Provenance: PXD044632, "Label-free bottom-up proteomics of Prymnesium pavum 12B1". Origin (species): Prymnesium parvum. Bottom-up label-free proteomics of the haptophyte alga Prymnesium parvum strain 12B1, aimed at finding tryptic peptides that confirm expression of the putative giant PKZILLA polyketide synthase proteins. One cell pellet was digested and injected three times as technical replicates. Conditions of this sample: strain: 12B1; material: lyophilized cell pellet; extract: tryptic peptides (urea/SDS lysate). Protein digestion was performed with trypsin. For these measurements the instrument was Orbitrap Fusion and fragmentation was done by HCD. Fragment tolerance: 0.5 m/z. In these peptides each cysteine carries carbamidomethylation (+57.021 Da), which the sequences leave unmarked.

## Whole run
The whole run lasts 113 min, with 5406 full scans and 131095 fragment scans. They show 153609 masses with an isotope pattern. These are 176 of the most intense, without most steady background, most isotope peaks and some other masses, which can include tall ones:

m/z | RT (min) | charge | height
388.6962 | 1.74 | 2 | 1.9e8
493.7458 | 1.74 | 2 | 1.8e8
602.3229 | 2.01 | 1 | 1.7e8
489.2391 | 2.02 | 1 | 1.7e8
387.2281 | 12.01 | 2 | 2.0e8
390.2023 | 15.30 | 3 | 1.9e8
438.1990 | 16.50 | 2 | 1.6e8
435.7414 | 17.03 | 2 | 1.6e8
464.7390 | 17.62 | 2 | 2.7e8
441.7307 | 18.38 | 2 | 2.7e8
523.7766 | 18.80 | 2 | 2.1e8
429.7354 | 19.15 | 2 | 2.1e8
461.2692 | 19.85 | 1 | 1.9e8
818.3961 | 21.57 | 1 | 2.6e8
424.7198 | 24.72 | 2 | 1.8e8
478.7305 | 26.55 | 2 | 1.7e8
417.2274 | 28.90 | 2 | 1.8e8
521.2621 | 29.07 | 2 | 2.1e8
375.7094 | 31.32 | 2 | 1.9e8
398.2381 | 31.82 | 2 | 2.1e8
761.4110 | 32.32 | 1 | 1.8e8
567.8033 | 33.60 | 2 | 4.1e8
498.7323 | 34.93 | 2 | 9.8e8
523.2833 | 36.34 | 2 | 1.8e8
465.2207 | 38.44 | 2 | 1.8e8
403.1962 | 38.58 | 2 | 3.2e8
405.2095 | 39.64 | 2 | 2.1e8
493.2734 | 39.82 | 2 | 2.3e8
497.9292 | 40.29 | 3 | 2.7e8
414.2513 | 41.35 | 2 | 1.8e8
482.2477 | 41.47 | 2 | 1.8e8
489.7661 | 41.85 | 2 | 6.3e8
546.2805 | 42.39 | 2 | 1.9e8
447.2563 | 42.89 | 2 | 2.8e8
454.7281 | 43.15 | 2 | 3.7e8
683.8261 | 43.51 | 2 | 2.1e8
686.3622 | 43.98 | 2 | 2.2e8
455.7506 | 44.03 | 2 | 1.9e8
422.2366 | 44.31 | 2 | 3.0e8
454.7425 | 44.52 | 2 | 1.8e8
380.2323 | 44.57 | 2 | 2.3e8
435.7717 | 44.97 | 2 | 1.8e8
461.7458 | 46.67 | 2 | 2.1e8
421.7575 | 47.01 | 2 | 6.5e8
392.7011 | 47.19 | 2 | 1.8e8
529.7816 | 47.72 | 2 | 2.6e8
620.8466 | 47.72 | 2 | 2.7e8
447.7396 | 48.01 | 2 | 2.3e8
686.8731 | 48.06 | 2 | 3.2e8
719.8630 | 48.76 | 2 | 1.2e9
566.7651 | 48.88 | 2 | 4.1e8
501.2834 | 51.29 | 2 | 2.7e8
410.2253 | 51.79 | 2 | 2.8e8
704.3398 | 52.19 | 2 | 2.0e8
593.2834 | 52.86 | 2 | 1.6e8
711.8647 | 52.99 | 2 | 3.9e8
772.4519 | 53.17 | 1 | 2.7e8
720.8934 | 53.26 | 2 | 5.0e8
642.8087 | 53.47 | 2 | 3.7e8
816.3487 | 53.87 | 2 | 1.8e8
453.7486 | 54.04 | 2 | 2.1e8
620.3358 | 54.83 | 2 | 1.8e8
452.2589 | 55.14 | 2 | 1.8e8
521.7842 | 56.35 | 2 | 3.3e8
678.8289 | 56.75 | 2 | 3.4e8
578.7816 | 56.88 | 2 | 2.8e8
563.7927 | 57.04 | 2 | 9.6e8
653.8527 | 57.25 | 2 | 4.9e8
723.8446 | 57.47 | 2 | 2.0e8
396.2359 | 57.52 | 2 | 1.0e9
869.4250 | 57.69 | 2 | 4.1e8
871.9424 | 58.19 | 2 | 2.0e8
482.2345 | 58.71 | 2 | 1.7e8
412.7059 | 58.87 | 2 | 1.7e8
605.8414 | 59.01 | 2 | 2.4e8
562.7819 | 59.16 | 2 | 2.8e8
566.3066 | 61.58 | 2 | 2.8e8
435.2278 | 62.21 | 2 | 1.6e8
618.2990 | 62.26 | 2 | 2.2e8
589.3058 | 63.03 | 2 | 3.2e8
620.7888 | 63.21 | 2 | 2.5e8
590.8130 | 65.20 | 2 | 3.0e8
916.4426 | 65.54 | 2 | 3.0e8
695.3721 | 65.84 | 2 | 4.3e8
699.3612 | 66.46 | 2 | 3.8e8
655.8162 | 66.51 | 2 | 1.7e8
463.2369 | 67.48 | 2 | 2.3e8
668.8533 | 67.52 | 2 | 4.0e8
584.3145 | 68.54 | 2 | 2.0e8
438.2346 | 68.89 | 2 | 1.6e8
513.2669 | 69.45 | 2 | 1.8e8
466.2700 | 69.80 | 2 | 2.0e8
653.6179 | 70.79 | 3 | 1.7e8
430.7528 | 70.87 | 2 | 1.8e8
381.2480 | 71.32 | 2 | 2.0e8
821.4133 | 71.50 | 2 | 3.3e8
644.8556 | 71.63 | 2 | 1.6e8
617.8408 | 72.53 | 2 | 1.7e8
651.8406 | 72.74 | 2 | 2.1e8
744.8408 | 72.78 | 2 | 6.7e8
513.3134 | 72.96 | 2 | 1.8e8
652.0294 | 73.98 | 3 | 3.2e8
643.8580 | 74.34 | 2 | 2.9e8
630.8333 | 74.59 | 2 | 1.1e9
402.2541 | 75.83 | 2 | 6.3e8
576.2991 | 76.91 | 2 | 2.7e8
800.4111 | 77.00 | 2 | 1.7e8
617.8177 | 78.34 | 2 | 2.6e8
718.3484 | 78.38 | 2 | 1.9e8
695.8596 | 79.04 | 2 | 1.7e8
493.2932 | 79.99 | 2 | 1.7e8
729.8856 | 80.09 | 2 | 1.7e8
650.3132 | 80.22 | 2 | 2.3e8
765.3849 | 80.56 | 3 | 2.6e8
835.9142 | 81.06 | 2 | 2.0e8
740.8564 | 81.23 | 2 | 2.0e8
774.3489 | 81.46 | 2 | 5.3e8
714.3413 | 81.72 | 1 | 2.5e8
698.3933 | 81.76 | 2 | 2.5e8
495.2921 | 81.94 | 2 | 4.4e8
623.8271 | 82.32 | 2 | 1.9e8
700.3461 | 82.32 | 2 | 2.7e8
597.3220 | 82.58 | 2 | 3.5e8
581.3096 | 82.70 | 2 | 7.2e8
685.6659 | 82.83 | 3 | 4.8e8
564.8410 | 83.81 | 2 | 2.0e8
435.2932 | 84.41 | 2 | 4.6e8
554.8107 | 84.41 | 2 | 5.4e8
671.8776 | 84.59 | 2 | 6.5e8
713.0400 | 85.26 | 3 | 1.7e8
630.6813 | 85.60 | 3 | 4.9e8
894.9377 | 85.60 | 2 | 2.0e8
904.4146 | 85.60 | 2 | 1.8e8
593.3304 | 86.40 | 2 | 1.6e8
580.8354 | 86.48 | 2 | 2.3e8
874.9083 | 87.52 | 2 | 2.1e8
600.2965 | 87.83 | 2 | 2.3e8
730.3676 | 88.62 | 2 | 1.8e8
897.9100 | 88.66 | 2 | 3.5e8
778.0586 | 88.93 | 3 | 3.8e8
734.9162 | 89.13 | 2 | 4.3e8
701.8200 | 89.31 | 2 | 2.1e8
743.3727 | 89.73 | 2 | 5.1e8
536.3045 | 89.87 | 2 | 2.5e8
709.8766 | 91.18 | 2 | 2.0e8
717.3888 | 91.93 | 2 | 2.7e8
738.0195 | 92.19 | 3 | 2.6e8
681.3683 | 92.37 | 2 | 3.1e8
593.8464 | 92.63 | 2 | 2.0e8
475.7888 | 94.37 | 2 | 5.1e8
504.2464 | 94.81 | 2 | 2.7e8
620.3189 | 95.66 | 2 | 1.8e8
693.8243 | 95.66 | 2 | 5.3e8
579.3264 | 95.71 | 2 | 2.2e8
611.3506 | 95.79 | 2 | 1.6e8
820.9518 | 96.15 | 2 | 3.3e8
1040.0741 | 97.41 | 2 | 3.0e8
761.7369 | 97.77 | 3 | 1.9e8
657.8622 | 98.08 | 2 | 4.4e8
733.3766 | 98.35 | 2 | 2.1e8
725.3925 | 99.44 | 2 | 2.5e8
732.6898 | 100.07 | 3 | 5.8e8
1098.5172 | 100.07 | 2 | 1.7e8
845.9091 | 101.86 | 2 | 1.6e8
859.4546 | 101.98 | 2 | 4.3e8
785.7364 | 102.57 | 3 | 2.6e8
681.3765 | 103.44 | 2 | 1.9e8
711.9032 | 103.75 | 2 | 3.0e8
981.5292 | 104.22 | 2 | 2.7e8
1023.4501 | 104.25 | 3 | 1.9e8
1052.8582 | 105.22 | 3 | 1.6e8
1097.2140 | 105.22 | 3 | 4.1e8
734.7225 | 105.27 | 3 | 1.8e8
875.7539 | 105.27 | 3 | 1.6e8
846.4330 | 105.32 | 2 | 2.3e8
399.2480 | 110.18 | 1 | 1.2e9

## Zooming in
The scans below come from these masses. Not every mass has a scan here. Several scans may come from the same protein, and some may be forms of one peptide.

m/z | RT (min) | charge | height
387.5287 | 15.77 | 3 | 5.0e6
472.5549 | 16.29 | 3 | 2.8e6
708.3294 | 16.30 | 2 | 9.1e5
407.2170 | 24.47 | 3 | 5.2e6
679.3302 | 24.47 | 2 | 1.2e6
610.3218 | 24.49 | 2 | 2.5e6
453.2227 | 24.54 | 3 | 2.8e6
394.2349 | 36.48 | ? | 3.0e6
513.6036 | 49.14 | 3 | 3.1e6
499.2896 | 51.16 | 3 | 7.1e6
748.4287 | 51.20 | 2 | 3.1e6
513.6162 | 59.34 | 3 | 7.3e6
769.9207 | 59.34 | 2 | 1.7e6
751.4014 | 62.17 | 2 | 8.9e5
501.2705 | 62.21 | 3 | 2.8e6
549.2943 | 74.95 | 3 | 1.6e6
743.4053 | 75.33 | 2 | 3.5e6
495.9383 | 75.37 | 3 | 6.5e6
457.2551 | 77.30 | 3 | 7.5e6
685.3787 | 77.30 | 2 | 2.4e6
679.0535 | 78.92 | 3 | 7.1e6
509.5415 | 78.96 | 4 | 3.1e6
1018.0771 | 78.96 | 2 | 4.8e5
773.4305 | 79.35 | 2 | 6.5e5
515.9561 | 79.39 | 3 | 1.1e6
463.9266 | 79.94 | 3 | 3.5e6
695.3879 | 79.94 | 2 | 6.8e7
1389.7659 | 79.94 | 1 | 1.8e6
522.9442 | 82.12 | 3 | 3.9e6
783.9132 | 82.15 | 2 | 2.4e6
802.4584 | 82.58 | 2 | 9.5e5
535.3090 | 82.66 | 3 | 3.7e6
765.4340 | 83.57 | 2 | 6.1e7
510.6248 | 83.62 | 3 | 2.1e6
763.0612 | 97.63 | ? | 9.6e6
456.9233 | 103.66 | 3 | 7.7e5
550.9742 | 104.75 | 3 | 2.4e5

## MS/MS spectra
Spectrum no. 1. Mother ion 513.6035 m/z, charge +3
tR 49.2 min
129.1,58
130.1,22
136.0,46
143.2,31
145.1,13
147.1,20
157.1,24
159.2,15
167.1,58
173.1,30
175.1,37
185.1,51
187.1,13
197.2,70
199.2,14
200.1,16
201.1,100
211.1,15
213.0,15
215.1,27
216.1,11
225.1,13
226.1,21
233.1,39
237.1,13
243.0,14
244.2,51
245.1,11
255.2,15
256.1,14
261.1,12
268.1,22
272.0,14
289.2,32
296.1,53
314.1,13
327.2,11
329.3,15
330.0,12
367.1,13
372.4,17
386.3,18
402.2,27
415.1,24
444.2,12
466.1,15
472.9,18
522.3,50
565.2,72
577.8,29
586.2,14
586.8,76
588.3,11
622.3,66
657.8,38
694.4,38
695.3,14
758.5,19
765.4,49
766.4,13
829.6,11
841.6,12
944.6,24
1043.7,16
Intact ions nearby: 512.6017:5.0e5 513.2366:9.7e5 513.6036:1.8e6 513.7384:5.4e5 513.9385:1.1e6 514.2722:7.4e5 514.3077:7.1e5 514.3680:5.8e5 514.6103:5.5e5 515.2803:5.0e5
Marked peaks:
147.1 → y1 +K
244.2 → y2 +P
372.4 → y3 +K
758.5 → y6 +EKE
829.6 → y7 +A
944.6 → y8 +D
472.9 → y8^2
1043.7 → y9 +V
522.3 → y9^2
586.8 → y10^2 +E
622.3 → y11^2 +A
657.8 → y12^2 +A
225.1 → b2 +(pyro)-QL
296.1 → b3 +A
367.1 → b4 +A
129.1 → y1-H2O
197.2 → a2
268.1 → a3
Peptide: (pyro)-QLAAEVDAEKEKPK [very high, 99%]
Protein: PDZ domain-containing protein (AB1Y20_020239, A0AB34JUI5)

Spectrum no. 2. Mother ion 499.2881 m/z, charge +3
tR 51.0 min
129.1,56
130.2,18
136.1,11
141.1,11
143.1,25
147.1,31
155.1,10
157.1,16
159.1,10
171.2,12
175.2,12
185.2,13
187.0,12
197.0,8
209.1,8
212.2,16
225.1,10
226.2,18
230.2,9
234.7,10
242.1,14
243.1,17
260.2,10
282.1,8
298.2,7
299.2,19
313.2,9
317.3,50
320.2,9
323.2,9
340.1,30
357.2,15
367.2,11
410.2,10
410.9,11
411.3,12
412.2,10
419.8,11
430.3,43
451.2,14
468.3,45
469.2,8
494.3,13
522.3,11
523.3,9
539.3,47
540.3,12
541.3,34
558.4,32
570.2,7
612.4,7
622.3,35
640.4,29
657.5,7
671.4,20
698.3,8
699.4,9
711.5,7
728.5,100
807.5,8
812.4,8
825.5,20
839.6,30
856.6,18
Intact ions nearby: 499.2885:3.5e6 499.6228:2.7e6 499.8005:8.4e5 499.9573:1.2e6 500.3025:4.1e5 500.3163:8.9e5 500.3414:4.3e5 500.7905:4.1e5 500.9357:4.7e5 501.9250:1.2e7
Marked peaks:
147.1 → y1 +K
260.2 → y2 +L
317.3 → y3 +G
159.1 → y3^2
430.3 → y4 +L
558.4 → y5 +Q
671.4 → y6 +L
728.5 → y7 +G
856.6 → y8 +Q
226.2 → b2 +KP
340.1 → b3 +N
468.3 → b4 +Q
234.7 → b4^2
539.3 → b5 +A
640.4 → b6 +T
825.5 → b8 +QG
129.1 → y1-H2O
541.3 → y5-NH3
711.5 → y7-NH3
839.6 → y8-NH3
209.1 → b2-NH3
323.2 → b3-NH3
522.3 → b5-NH3
622.3 → b6-H2O
807.5 → b8-H2O
612.4 → a6
469.2 → b4 13C
Peptide: KPNQATQGLQLGLK [very high, 99%]
Protein: PDZ domain-containing protein (AB1Y20_020239, A0AB34JUI5)

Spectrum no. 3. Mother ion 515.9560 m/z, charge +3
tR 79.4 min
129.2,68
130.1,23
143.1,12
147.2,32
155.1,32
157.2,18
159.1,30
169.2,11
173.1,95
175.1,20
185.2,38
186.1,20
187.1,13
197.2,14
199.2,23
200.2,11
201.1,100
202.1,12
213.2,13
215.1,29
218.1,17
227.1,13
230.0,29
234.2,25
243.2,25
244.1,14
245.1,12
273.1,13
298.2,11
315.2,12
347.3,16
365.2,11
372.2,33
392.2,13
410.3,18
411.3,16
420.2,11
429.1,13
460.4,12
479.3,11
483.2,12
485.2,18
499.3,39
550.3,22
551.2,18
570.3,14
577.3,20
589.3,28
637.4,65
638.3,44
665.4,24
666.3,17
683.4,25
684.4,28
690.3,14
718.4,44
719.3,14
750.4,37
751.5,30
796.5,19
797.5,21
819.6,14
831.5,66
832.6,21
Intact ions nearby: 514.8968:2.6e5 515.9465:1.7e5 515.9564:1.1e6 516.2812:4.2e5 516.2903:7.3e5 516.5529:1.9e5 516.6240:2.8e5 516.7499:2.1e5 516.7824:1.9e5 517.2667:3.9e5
Marked peaks:
147.2 → y1 +K
218.1 → y2 +A
365.2 → y3 +F
479.3 → y4 +N
550.3 → y5 +A
637.4 → y6 +S
750.4 → y7 +L
315.2 → b3 +KDA
499.3 → b5 +IA
683.4 → b7 +PS
796.5 → b8 +I
129.2 → y1-H2O
201.1 → y2-NH3
347.3 → y3-H2O
227.1 → b2-NH3
298.2 → b3-NH3
410.3 → b4-H2O
Peptide: KDAIAPSILSANFAK [very high, 99%]
Protein: Ribulose-phosphate 3-epimerase (AB1Y20_005397, A0AB34J6E3)

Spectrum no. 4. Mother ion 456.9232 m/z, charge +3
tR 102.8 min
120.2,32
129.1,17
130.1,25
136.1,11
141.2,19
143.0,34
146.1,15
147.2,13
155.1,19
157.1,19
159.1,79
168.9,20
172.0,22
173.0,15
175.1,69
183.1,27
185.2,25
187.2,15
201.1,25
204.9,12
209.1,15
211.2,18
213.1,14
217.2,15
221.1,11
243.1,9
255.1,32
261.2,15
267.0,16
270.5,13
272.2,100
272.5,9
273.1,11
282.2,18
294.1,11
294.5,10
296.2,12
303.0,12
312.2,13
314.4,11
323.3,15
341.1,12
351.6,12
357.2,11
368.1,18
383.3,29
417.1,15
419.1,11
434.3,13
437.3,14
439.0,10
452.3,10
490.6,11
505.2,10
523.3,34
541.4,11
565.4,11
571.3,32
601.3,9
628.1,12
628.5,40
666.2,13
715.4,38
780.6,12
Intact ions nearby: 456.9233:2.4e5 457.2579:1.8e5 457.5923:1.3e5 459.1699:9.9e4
Marked peaks:
175.1 → y1 +R
272.2 → y2 +P
571.3 → y4 +LW
628.5 → y5 +G
715.4 → y6 +S
282.2 → b3 +API
383.3 → b4 +T
541.4 → b6 +AS
157.1 → y1-H2O
255.1 → y2-NH3
523.3 → b6-H2O
159.1 → imm W
Peptide: APITASLSGLWPR [very high, 99%]
Protein: Uncharacterized protein (AB1Y20_005533, A0AB34J6U4)

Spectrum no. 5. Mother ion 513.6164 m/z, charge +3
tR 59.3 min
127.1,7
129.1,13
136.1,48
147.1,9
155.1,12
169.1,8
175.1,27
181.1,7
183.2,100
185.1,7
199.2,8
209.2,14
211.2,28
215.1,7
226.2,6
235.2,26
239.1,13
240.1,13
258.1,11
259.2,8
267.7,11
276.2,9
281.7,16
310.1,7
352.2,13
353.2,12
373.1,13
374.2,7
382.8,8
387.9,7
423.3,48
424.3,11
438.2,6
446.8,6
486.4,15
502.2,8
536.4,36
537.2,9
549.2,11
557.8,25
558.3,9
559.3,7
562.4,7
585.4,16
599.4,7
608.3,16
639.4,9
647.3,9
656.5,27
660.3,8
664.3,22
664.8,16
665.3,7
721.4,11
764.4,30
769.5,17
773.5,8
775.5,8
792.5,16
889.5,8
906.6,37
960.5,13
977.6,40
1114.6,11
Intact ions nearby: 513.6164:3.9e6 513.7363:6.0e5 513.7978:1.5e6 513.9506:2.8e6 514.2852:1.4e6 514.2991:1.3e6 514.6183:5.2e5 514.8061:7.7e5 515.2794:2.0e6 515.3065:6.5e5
Marked peaks:
175.1 → y1 +R
276.2 → y2 +T
423.3 → y3 +F
536.4 → y4 +I
664.3 → y5 +Q
792.5 → y6 +Q
906.6 → y7 +N
977.6 → y8 +A
1114.6 → y9 +H
557.8 → y9^2
608.3 → y10^2 +T
664.8 → y11^2 +L
721.4 → y12^2 +I
211.2 → b2 +PI
562.4 → b5 +LTH
281.7 → b5^2
438.2 → b8^2 +ANQ
502.2 → b9^2 +Q
258.1 → y2-H2O
775.5 → y6-NH3
387.9 → y6-H2O^2
889.5 → y7-NH3
960.5 → y8-NH3
599.4 → y10-H2O^2
183.2 → a2
424.3 → y3 13C
537.2 → y4 13C
Peptide: PILTHANQQIFTR [very high, 99%]
Protein: 40S ribosomal protein S25 (AB1Y20_011344, A0AB34IMA9)

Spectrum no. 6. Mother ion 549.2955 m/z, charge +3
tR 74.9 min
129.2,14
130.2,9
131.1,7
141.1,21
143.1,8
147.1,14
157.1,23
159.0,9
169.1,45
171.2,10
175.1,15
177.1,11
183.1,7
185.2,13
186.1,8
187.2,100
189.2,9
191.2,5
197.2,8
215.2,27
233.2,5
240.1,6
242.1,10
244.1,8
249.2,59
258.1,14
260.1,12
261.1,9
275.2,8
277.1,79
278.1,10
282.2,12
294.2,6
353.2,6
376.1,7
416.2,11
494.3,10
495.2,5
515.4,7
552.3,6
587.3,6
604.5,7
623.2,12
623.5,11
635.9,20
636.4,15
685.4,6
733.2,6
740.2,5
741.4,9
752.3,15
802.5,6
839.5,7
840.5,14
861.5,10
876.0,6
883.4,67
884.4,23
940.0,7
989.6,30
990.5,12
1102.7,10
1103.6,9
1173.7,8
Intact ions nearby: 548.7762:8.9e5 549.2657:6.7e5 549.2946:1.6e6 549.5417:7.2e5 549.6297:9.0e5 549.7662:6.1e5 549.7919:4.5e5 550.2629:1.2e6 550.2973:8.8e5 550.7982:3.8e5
Marked peaks:
147.1 → y1 +K
275.2 → y2 +K
604.5 → y5 +SLE
733.2 → y6 +E
861.5 → y7 +Q
989.6 → y9 +GA
1102.7 → y10 +I
1173.7 → y11 +A
635.9 → y12^2 +P
685.4 → y13^2 +V
277.1 → b2 +FE
376.1 → b3 +V
258.1 → y2-NH3
249.2 → a2
990.5 → y9 13C
1103.6 → y10 13C
Peptide: FEVPAIGAQESLEKK [very high, 99%]
Protein: H(+)-transporting two-sector ATPase (AB1Y20_014614, A0AB34IDL3)

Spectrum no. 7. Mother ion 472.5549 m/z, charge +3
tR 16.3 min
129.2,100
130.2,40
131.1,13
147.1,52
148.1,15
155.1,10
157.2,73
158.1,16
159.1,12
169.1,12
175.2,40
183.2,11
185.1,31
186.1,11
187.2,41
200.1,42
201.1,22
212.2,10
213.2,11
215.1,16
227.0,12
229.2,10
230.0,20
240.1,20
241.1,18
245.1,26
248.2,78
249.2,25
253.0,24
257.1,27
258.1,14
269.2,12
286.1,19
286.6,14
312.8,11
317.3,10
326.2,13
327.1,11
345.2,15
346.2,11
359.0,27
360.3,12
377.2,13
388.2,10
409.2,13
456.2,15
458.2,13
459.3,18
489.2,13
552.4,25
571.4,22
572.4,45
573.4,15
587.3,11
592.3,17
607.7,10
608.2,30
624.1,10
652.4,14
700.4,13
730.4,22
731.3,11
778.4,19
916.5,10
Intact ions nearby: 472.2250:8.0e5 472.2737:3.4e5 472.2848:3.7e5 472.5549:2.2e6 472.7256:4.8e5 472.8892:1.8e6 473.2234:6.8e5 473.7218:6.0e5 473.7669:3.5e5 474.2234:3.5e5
Marked peaks:
147.1 → y1 +K
248.2 → y2 +T
592.3 → y6
778.4 → y8 +DA
458.2 → y9^2 +H
552.4 → y11^2 +GM
185.1 → b2 +IA
456.2 → b9^2
129.2 → y1-H2O
157.2 → a2
377.2 → y3 or b7^2
Peptide: IAQGMHDASGAETK [very high, 99%]
Protein: AAA+ ATPase domain-containing protein (AB1Y20_002379, A0AB34JAW5)

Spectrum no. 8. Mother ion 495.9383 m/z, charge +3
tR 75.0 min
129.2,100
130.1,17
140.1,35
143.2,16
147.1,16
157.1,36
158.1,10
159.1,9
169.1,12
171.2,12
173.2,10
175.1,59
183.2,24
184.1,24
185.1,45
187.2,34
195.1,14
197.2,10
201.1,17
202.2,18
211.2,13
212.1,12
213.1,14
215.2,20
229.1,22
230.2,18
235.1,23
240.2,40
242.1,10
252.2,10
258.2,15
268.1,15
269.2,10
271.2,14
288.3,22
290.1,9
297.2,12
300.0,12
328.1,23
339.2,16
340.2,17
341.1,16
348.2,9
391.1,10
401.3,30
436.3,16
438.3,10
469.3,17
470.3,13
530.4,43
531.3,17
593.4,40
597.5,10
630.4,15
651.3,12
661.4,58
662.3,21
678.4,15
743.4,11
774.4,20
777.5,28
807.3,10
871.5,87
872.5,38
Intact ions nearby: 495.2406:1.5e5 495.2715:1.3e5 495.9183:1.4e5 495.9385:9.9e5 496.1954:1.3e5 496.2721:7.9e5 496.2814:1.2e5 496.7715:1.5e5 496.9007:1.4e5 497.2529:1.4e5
Marked peaks:
175.1 → y1 +R
288.3 → y2 +L
401.3 → y3 +I
530.4 → y4 +E
661.4 → y5 +M
774.4 → y6 +L
871.5 → y7 +P
436.3 → y7^2
157.1 → y1-H2O
213.1 → b2-NH3
340.2 → b4-H2O
469.3 → b5-H2O
202.2 → a2
531.3 → y4 13C
662.3 → y5 13C
872.5 → y7 13C
Peptide: QTGAEKPLMEILR [very high, 99%]
Protein: Uncharacterized protein (AB1Y20_005533, A0AB34J6U4)

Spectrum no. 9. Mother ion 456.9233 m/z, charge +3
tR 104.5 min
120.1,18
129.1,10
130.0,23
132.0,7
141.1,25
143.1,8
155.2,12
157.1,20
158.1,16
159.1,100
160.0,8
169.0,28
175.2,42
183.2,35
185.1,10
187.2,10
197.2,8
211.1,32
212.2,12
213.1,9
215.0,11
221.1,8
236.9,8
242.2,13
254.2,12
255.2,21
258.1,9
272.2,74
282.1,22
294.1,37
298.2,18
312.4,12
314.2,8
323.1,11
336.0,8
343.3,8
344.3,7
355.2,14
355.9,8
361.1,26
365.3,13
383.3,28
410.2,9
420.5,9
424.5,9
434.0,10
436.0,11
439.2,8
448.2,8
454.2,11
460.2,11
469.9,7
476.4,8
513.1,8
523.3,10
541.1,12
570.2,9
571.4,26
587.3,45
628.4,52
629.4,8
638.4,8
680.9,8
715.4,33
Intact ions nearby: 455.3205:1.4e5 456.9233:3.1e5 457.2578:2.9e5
Same precursor as scan 4, but 2 min later. Shared peaks include that scan's b3, b4, y1, y2, y4, y5 and y6.
Marked peaks:
175.2 → y1 +R
272.2 → y2 +P
571.4 → y4 +LW
628.4 → y5 +G
715.4 → y6 +S
169.0 → b2 +AP
282.1 → b3 +I
383.3 → b4 +T
454.2 → b5 +A
157.1 → y1-H2O
365.3 → b4-H2O
141.1 → a2
254.2 → a3 or y2-H2O
159.1 → imm W
629.4 → y5 13C
Peptide: APITASLSGLWPR [very high, 99%]
Protein: Uncharacterized protein (AB1Y20_005533, A0AB34J6U4)

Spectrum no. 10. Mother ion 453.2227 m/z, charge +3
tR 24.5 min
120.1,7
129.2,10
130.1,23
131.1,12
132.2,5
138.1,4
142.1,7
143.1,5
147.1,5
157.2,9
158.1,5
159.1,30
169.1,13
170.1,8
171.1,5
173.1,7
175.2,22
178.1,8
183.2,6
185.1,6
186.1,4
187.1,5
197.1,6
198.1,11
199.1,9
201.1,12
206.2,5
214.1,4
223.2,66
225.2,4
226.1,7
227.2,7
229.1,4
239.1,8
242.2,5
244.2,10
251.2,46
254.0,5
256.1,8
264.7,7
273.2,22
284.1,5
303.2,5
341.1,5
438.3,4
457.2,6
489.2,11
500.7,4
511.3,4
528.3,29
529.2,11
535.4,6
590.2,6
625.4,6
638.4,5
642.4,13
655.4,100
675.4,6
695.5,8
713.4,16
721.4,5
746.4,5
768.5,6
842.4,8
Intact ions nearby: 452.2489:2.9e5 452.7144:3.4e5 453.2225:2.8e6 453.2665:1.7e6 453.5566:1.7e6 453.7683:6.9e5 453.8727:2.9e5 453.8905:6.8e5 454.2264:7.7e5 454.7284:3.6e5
Marked peaks:
175.2 → y1 +R
303.2 → y2 +K
528.3 → y4 +PQ
264.7 → y4^2
642.4 → y5 +N
713.4 → y6 +A
842.4 → y7 +E
223.2 → b4^2
157.2 → y1-H2O
625.4 → y5-NH3
284.1 → b2-NH3
273.2 → a2
159.1 → imm W
Peptide: NWGSAEANPQKR [very high, 98%]
Protein: YABBY protein C-terminal domain-containing protein (AB1Y20_002657, A0AB34J975)

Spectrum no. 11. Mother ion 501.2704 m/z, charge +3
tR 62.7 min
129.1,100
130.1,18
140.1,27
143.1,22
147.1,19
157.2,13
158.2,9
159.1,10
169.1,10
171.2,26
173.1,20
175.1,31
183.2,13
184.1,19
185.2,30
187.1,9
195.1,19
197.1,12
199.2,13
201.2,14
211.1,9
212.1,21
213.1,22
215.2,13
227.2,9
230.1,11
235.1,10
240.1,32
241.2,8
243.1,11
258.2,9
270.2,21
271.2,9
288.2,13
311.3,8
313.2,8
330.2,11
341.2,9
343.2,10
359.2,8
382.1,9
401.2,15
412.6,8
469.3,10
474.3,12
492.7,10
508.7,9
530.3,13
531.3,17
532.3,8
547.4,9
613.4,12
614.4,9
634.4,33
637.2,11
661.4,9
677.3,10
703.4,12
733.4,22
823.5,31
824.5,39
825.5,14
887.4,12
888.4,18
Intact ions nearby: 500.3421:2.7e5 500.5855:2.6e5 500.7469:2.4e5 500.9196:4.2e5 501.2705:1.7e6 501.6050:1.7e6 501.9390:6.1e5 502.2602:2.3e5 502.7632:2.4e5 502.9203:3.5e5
Against scan 8, the neutral mass is about 16.00 Da heavier. The peaks in common include that scan's y1, y2, y3 and y4. Shifted by that mass: scan 8's y5 to 677.3, y7 to 887.4.
Marked peaks:
175.1 → y1 +R
288.2 → y2 +L
401.2 → y3 +I
530.3 → y4 +E
677.3 → y5 +M(ox)
887.4 → y7 +PL
637.2 → y11^2
230.1 → b2 +QT
212.1 → b2-H2O
213.1 → b2-NH3
341.2 → b4-NH3
469.3 → b5-H2O
270.2 → y2-H2O or b3-NH3
Peptide: QTGAEKPLM(ox)EILR [very high, 99%]
Protein: Uncharacterized protein (AB1Y20_005533, A0AB34J6U4)

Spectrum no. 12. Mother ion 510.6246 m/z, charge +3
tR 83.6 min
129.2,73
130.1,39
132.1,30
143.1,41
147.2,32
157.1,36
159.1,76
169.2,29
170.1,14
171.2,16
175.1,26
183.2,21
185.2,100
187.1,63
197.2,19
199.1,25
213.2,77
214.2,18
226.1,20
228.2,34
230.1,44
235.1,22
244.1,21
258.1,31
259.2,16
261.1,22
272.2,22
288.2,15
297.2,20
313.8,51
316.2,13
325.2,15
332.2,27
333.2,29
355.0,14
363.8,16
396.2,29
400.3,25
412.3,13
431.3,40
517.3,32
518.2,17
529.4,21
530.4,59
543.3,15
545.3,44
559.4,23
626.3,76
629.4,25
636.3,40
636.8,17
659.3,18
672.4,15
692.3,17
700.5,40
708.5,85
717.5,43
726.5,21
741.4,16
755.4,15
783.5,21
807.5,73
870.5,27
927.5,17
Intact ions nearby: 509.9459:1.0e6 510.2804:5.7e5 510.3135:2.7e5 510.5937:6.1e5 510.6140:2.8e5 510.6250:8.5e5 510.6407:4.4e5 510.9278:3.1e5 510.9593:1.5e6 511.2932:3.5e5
Marked peaks:
147.2 → y1 +K
261.1 → y2 +N
332.2 → y3 +A
431.3 → y4 +V
530.4 → y5 +V
629.4 → y6 +V
726.5 → y7 +P
363.8 → y7^2
783.5 → y8 +G
870.5 → y9 +S
157.1 → b2 +VG
228.2 → b3 +A
692.3 → b15^2
244.1 → y2-NH3
708.5 → y7-H2O
543.3 → b6-H2O
129.2 → a2 or y1-H2O
Peptide: VGAVFSVSGPVVVANK [very high, 99%]
Protein: H(+)-transporting two-sector ATPase (AB1Y20_014614, A0AB34IDL3)

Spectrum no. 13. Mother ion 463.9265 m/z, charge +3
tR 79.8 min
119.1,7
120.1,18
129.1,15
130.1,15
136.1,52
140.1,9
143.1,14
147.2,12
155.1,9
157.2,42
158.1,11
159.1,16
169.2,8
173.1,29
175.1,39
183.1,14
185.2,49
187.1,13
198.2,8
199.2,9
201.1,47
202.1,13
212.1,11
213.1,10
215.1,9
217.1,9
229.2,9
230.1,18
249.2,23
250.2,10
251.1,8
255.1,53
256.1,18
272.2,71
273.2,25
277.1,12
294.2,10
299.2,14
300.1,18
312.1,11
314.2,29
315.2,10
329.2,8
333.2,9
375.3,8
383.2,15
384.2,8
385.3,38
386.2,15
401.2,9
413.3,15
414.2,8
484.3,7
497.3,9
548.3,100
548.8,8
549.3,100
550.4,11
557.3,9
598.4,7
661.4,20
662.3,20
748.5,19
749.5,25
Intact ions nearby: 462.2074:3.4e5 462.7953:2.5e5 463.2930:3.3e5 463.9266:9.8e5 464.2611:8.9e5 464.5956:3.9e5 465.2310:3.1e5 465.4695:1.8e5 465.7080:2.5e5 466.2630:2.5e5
Marked peaks:
175.1 → y1 +R
272.2 → y2 +P
385.3 → y3 +I
548.3 → y4 +Y
661.4 → y5 +I
748.5 → y6 +S
185.2 → b2 +IA
314.2 → b3 +E
413.3 → b4 +V
255.1 → y2-NH3
157.2 → a2 or y1-H2O
136.1 → imm Y
Peptide: IAEVTQSIYIPR [very high, 99%]
Protein: H(+)-transporting two-sector ATPase (AB1Y20_014614, A0AB34IDL3)

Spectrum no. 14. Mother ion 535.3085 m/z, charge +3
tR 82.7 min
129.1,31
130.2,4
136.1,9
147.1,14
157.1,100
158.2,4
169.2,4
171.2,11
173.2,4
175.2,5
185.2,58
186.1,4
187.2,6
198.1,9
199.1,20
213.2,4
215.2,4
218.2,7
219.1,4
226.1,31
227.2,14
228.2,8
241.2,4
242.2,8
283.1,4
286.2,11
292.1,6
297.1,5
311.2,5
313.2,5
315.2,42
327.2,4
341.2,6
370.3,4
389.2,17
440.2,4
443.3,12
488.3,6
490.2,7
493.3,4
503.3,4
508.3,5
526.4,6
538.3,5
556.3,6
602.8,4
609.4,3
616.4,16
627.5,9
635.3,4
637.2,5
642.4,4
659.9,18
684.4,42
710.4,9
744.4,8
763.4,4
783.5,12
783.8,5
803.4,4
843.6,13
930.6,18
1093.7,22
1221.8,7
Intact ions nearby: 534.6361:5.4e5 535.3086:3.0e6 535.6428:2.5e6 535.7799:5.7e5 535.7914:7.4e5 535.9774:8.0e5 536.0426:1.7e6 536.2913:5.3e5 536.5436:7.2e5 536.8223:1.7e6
Marked peaks:
147.1 → y1 +K
218.2 → y2 +A
315.2 → y3 +P
443.3 → y4 +K
556.3 → y5 +I
627.5 → y6 +A
684.4 → y7 +G
783.5 → y8 +V
930.6 → y9 +F
1093.7 → y10 +Y
1221.8 → y11 +Q
659.9 → y12^2 +P
710.4 → y13^2 +T
185.2 → b2 +AI
286.2 → b3 +T
129.1 → y1-H2O
493.3 → b5-H2O
157.1 → a2
136.1 → imm Y
Peptide: AITPQYFVGAIKPAK [very high, 99%]
Protein: Methyltransferase type 11 domain-containing protein (AB1Y20_001905, A0AB34J6E6)

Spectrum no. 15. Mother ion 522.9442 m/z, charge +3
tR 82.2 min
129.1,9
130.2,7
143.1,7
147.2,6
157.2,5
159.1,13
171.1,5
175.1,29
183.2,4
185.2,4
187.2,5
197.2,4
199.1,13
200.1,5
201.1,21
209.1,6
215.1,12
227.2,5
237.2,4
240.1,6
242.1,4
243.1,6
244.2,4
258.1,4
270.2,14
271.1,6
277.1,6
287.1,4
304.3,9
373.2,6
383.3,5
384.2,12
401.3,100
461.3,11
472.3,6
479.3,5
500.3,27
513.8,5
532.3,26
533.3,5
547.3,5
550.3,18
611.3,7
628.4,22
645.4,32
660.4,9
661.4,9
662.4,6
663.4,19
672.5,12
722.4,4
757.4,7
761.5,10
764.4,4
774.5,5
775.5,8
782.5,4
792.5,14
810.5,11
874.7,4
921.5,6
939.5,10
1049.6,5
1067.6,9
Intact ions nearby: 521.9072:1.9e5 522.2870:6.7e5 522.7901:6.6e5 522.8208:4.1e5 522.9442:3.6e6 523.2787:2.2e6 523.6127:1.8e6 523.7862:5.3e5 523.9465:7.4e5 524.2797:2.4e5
Marked peaks:
175.1 → y1 +R
304.3 → y2 +E
401.3 → y3 +P
201.1 → y3^2
500.3 → y4 +V
628.4 → y5 +Q
757.4 → y6 +E
243.1 → b2 +EL
479.3 → b4 +VH
550.3 → b5 +A
663.4 → b6 +L
810.5 → b7 +F
939.5 → b8 +E
1067.6 → b9 +Q
157.2 → y1-H2O
383.3 → y3-H2O
384.2 → y3-NH3
611.3 → y5-NH3
532.3 → b5-H2O
645.4 → b6-H2O
792.5 → b7-H2O
921.5 → b8-H2O
215.1 → a2
461.3 → b4-H2O or b8-H2O^2
533.3 → b5-H2O 13C
Peptide: ELVHALFEQVPER [very high, 99%]
Protein: Large ribosomal subunit protein bL17c (AB1Y20_016453, A0AB34IF81)

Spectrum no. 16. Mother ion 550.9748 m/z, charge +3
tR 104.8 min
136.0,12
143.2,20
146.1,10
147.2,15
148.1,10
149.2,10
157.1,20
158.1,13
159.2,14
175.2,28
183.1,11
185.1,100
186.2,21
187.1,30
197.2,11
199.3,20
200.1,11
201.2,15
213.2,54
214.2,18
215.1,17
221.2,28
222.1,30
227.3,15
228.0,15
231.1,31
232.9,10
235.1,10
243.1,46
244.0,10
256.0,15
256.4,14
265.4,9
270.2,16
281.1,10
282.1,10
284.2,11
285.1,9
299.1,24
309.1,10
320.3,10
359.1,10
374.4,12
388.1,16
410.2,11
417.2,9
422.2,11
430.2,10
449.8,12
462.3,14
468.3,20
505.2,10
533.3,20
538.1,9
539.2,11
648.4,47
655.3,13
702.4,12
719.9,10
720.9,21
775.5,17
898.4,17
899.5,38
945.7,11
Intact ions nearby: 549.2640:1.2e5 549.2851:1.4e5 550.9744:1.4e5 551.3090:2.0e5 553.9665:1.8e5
Marked peaks: none made
Peptide: unidentified

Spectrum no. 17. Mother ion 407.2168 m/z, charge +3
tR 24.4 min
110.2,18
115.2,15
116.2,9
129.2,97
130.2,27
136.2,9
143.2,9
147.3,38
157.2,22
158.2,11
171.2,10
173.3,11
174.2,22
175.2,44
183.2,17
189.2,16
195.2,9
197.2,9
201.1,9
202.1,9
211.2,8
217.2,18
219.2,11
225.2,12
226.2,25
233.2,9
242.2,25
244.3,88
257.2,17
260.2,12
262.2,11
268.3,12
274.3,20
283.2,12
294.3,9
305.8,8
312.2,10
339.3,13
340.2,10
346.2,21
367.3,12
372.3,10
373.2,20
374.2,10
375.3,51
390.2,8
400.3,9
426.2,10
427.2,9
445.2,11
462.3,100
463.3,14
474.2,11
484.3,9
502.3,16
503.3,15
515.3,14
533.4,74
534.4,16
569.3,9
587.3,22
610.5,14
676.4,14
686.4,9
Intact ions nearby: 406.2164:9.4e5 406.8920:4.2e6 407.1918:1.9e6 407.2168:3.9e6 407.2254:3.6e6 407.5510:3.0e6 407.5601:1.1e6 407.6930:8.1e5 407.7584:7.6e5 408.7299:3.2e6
Marked peaks:
147.3 → y1 +K
244.3 → y2 +P
400.3 → y4 +GV
610.5 → y6 +PL
202.1 → b2 +NS
129.2 → y1-H2O
305.8 → b6^2 or y6^2
110.2 → imm H
Peptide: NSPSSHPLGVPK [very high, 99%]
Protein: Alternative oxidase (AB1Y20_011788, A0AB34IJH2)

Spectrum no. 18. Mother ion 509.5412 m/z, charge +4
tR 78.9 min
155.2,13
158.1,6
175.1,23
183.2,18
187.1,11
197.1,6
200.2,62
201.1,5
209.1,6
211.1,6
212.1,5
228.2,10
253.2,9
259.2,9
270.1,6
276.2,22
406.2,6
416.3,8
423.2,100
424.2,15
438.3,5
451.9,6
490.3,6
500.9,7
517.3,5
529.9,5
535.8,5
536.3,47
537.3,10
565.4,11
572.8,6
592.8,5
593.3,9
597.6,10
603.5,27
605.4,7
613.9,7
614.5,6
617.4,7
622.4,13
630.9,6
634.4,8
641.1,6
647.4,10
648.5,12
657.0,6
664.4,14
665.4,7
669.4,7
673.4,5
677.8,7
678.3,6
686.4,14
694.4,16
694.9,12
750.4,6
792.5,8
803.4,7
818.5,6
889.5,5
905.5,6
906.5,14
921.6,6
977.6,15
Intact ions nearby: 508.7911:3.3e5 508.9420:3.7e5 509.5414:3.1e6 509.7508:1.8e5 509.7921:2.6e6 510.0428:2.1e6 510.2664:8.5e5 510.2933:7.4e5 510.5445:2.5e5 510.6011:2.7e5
Compared with scan 5, the neutral mass is about 496.31 Da heavier. Recurring here: scan 5's y1, y2, y3, y4, y5, y6, y7 and y8. Shifted by that mass, divided by the ion's charge: that scan's b5^2 to 529.9 (b9^2 here), b8^2 to 686.4 (b12^2 here), b9^2 to 750.4 (b13^2 here).
Marked peaks:
175.1 → y1 +R
276.2 → y2 +T
423.2 → y3 +F
536.3 → y4 +I
664.4 → y5 +Q
792.5 → y6 +Q
906.5 → y7 +N
977.6 → y8 +A
603.5 → y15^3
228.2 → b2 +NL
921.6 → b8
529.9 → b9^2 +H
565.4 → b10^2 +A
622.4 → b11^2 +N
686.4 → b12^2 +Q
750.4 → b13^2 +Q
158.1 → y1-NH3
647.4 → y5-NH3
889.5 → y7-NH3
211.1 → b2-NH3
200.2 → a2
424.2 → y3 13C
537.3 → y4 13C
665.4 → y5 13C
Peptide: NLIRPILTHANQQIFTR [very high, 99%]
Protein: 40S ribosomal protein S25 (AB1Y20_011344, A0AB34IMA9)

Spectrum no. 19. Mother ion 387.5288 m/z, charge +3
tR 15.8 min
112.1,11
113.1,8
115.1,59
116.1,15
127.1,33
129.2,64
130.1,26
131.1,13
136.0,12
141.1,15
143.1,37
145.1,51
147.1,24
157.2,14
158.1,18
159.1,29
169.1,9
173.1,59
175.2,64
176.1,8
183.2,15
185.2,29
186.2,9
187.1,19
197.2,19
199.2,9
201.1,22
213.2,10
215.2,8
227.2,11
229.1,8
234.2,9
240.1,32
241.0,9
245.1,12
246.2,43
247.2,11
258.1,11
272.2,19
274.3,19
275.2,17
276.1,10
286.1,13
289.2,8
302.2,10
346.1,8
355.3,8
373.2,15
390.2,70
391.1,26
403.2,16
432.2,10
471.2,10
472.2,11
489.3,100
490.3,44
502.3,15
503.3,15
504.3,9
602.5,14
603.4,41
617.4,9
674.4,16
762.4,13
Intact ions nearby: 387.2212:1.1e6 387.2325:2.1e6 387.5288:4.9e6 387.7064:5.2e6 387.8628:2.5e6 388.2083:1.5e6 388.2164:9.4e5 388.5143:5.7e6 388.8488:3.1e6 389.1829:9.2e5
Marked peaks: none made
Peptide: no confident match

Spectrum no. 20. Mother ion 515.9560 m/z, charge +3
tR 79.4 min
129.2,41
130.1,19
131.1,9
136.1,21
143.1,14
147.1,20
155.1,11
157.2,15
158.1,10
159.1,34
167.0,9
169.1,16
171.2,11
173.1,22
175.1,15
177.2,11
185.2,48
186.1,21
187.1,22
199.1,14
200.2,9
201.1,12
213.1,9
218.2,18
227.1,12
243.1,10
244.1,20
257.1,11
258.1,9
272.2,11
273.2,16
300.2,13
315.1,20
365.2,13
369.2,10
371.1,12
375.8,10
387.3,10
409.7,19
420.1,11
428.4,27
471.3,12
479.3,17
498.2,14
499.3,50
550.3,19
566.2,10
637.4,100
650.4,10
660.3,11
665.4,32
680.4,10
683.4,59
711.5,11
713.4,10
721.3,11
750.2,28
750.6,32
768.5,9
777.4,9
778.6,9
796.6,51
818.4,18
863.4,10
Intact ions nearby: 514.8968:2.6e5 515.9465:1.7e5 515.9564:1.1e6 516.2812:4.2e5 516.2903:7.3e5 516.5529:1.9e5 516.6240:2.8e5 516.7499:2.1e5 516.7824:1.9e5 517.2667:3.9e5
The same precursor as scan 3 and at about the same time. The peaks in common include scan 3's b8, y1, y2, y3, y4, y5, y6 and y7.
Marked peaks:
147.1 → y1 +K
218.2 → y2 +A
365.2 → y3 +F
479.3 → y4 +N
550.3 → y5 +A
637.4 → y6 +S
750.6 → y7 +L
375.8 → y7^2
244.1 → b2 +KD
315.1 → b3 +A
499.3 → b5 +IA
683.4 → b7 +PS
796.6 → b8 +I
129.2 → y1-H2O
201.1 → y2-NH3
227.1 → b2-NH3
471.3 → a5
Peptide: KDAIAPSILSANFAK [very high, 99%]
Protein: Ribulose-phosphate 3-epimerase (AB1Y20_005397, A0AB34J6E3)

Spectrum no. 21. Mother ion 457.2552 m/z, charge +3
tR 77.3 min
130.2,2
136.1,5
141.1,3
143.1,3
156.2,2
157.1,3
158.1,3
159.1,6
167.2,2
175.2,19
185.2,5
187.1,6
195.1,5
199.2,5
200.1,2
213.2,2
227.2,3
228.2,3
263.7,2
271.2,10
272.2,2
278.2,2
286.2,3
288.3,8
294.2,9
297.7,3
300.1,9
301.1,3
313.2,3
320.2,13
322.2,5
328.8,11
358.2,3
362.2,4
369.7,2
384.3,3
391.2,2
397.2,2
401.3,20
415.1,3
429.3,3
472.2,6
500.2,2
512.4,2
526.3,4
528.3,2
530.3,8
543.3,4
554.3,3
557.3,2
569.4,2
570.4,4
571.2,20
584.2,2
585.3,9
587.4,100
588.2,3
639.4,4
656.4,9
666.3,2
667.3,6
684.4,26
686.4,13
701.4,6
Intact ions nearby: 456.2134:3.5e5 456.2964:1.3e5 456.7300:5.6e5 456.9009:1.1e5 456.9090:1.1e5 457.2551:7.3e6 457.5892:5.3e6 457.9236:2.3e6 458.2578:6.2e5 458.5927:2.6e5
Marked peaks:
175.2 → y1 +R
288.3 → y2 +I
401.3 → y3 +I
530.3 → y4 +E
587.4 → y5 +G
686.4 → y6 +V
294.2 → b3 +VGH
571.2 → b5 +YN
684.4 → b6 +L
158.1 → y1-NH3
271.2 → y2-NH3
512.4 → y4-H2O
569.4 → y5-H2O
570.4 → y5-NH3
554.3 → b5-NH3
656.4 → a6
136.1 → imm Y
588.2 → y5 13C
Peptide: VGHYNLVGEIIR [very high, 99%]
Protein: H(+)-transporting two-sector ATPase (AB1Y20_014614, A0AB34IDL3)

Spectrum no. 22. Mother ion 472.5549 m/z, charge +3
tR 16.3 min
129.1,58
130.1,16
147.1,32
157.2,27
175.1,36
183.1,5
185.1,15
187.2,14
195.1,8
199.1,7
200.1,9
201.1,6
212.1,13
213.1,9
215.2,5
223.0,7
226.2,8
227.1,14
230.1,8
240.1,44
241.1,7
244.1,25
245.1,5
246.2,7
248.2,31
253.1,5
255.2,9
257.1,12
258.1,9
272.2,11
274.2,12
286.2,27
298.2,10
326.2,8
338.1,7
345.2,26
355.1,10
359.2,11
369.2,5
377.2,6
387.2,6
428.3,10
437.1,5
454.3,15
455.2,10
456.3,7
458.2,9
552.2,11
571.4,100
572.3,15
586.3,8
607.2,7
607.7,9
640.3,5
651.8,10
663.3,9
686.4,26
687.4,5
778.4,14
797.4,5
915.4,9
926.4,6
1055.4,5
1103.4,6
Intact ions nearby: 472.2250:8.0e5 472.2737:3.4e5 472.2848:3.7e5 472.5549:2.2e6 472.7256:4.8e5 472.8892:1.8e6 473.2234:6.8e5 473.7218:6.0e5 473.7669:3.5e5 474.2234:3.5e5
The same precursor as scan 7 and at about the same time. The peaks in common include scan 7's b2, y1, y2, y8, y9^2 and y11^2.
Marked peaks:
147.1 → y1 +K
248.2 → y2 +T
253.1 → y5^2 +GAE
663.3 → y7 +AS
778.4 → y8 +D
915.4 → y9 +H
458.2 → y9^2
1103.4 → y11 +GM
552.2 → y11^2
651.8 → y13^2 +AQ
185.1 → b2 +IA
129.1 → y1-H2O
230.1 → y2-H2O
359.2 → y3-H2O
607.2 → y12-H2O^2
157.2 → a2 or b3^2
Peptide: IAQGMHDASGAETK [very high, 99%]
Protein: AAA+ ATPase domain-containing protein (AB1Y20_002379, A0AB34JAW5)

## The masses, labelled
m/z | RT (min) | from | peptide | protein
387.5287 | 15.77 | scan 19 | unassigned | -
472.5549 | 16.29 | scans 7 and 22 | IAQGMHDASGAETK | AAA+ ATPase domain-containing protein (A0AB34JAW5)
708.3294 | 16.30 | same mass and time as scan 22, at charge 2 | IAQGMHDASGAETK | AAA+ ATPase domain-containing protein (A0AB34JAW5)
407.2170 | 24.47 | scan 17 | NSPSSHPLGVPK | Alternative oxidase (A0AB34IJH2)
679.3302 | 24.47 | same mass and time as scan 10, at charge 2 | NWGSAEANPQKR | YABBY protein C-terminal domain-containing protein (A0AB34J975)
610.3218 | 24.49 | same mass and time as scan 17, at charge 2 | NSPSSHPLGVPK | Alternative oxidase (A0AB34IJH2)
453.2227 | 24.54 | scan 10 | NWGSAEANPQKR | YABBY protein C-terminal domain-containing protein (A0AB34J975)
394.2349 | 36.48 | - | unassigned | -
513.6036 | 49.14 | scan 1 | (pyro)-QLAAEVDAEKEKPK | PDZ domain-containing protein (A0AB34JUI5)
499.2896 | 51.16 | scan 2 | KPNQATQGLQLGLK | PDZ domain-containing protein (A0AB34JUI5)
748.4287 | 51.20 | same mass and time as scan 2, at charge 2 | KPNQATQGLQLGLK | PDZ domain-containing protein (A0AB34JUI5)
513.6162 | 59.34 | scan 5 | PILTHANQQIFTR | 40S ribosomal protein S25 (A0AB34IMA9)
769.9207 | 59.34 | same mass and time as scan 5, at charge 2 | PILTHANQQIFTR | 40S ribosomal protein S25 (A0AB34IMA9)
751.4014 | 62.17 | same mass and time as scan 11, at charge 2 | QTGAEKPLM(ox)EILR | Uncharacterized protein (A0AB34J6U4)
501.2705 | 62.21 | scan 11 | QTGAEKPLM(ox)EILR | Uncharacterized protein (A0AB34J6U4)
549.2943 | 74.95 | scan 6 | FEVPAIGAQESLEKK | H(+)-transporting two-sector ATPase (A0AB34IDL3)
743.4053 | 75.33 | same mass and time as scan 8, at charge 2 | QTGAEKPLMEILR | Uncharacterized protein (A0AB34J6U4)
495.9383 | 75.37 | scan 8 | QTGAEKPLMEILR | Uncharacterized protein (A0AB34J6U4)
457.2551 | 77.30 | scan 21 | VGHYNLVGEIIR | H(+)-transporting two-sector ATPase (A0AB34IDL3)
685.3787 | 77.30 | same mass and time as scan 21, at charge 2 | VGHYNLVGEIIR | H(+)-transporting two-sector ATPase (A0AB34IDL3)
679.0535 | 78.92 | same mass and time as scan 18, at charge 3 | NLIRPILTHANQQIFTR | 40S ribosomal protein S25 (A0AB34IMA9)
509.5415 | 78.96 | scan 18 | NLIRPILTHANQQIFTR | 40S ribosomal protein S25 (A0AB34IMA9)
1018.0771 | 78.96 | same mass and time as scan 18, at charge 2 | NLIRPILTHANQQIFTR | 40S ribosomal protein S25 (A0AB34IMA9)
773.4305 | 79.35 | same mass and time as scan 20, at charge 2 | KDAIAPSILSANFAK | Ribulose-phosphate 3-epimerase (A0AB34J6E3)
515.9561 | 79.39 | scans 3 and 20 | KDAIAPSILSANFAK | Ribulose-phosphate 3-epimerase (A0AB34J6E3)
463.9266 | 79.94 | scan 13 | IAEVTQSIYIPR | H(+)-transporting two-sector ATPase (A0AB34IDL3)
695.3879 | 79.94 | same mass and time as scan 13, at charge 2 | IAEVTQSIYIPR | H(+)-transporting two-sector ATPase (A0AB34IDL3)
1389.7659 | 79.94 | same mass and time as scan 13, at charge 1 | IAEVTQSIYIPR | H(+)-transporting two-sector ATPase (A0AB34IDL3)
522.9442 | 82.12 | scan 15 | ELVHALFEQVPER | Large ribosomal subunit protein bL17c (A0AB34IF81)
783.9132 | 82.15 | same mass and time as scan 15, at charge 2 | ELVHALFEQVPER | Large ribosomal subunit protein bL17c (A0AB34IF81)
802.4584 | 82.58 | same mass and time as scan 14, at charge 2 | AITPQYFVGAIKPAK | Methyltransferase type 11 domain-containing protein (A0AB34J6E6)
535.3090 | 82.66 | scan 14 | AITPQYFVGAIKPAK | Methyltransferase type 11 domain-containing protein (A0AB34J6E6)
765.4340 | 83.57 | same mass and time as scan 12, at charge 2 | VGAVFSVSGPVVVANK | H(+)-transporting two-sector ATPase (A0AB34IDL3)
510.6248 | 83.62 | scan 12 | VGAVFSVSGPVVVANK | H(+)-transporting two-sector ATPase (A0AB34IDL3)
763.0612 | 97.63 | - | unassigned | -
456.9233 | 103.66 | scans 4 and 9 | APITASLSGLWPR | Uncharacterized protein (A0AB34J6U4)
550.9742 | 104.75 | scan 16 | unassigned | -

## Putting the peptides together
- Scans 1 and 2: 2 peptides of PDZ domain-containing protein (AB1Y20_020239, A0AB34JUI5). These scans cover residues 70-83 and 187-200 of its 205 residues.
- Scans 4, 8, 9 and 11: 2 peptides of Uncharacterized protein (AB1Y20_005533, A0AB34J6U4). These scans cover residues 75-87 and 147-159 of its 311 residues.
- Scans 5 and 18: 2 peptides of 40S ribosomal protein S25 (AB1Y20_011344, A0AB34IMA9). These scans cover residues 119-135 of its 139 residues.
- Scans 6, 12, 13 and 21: 4 peptides of H(+)-transporting two-sector ATPase (AB1Y20_014614, A0AB34IDL3). These scans cover residues 5-20, 32-43, 96-107 and 571-585 of its 602 residues.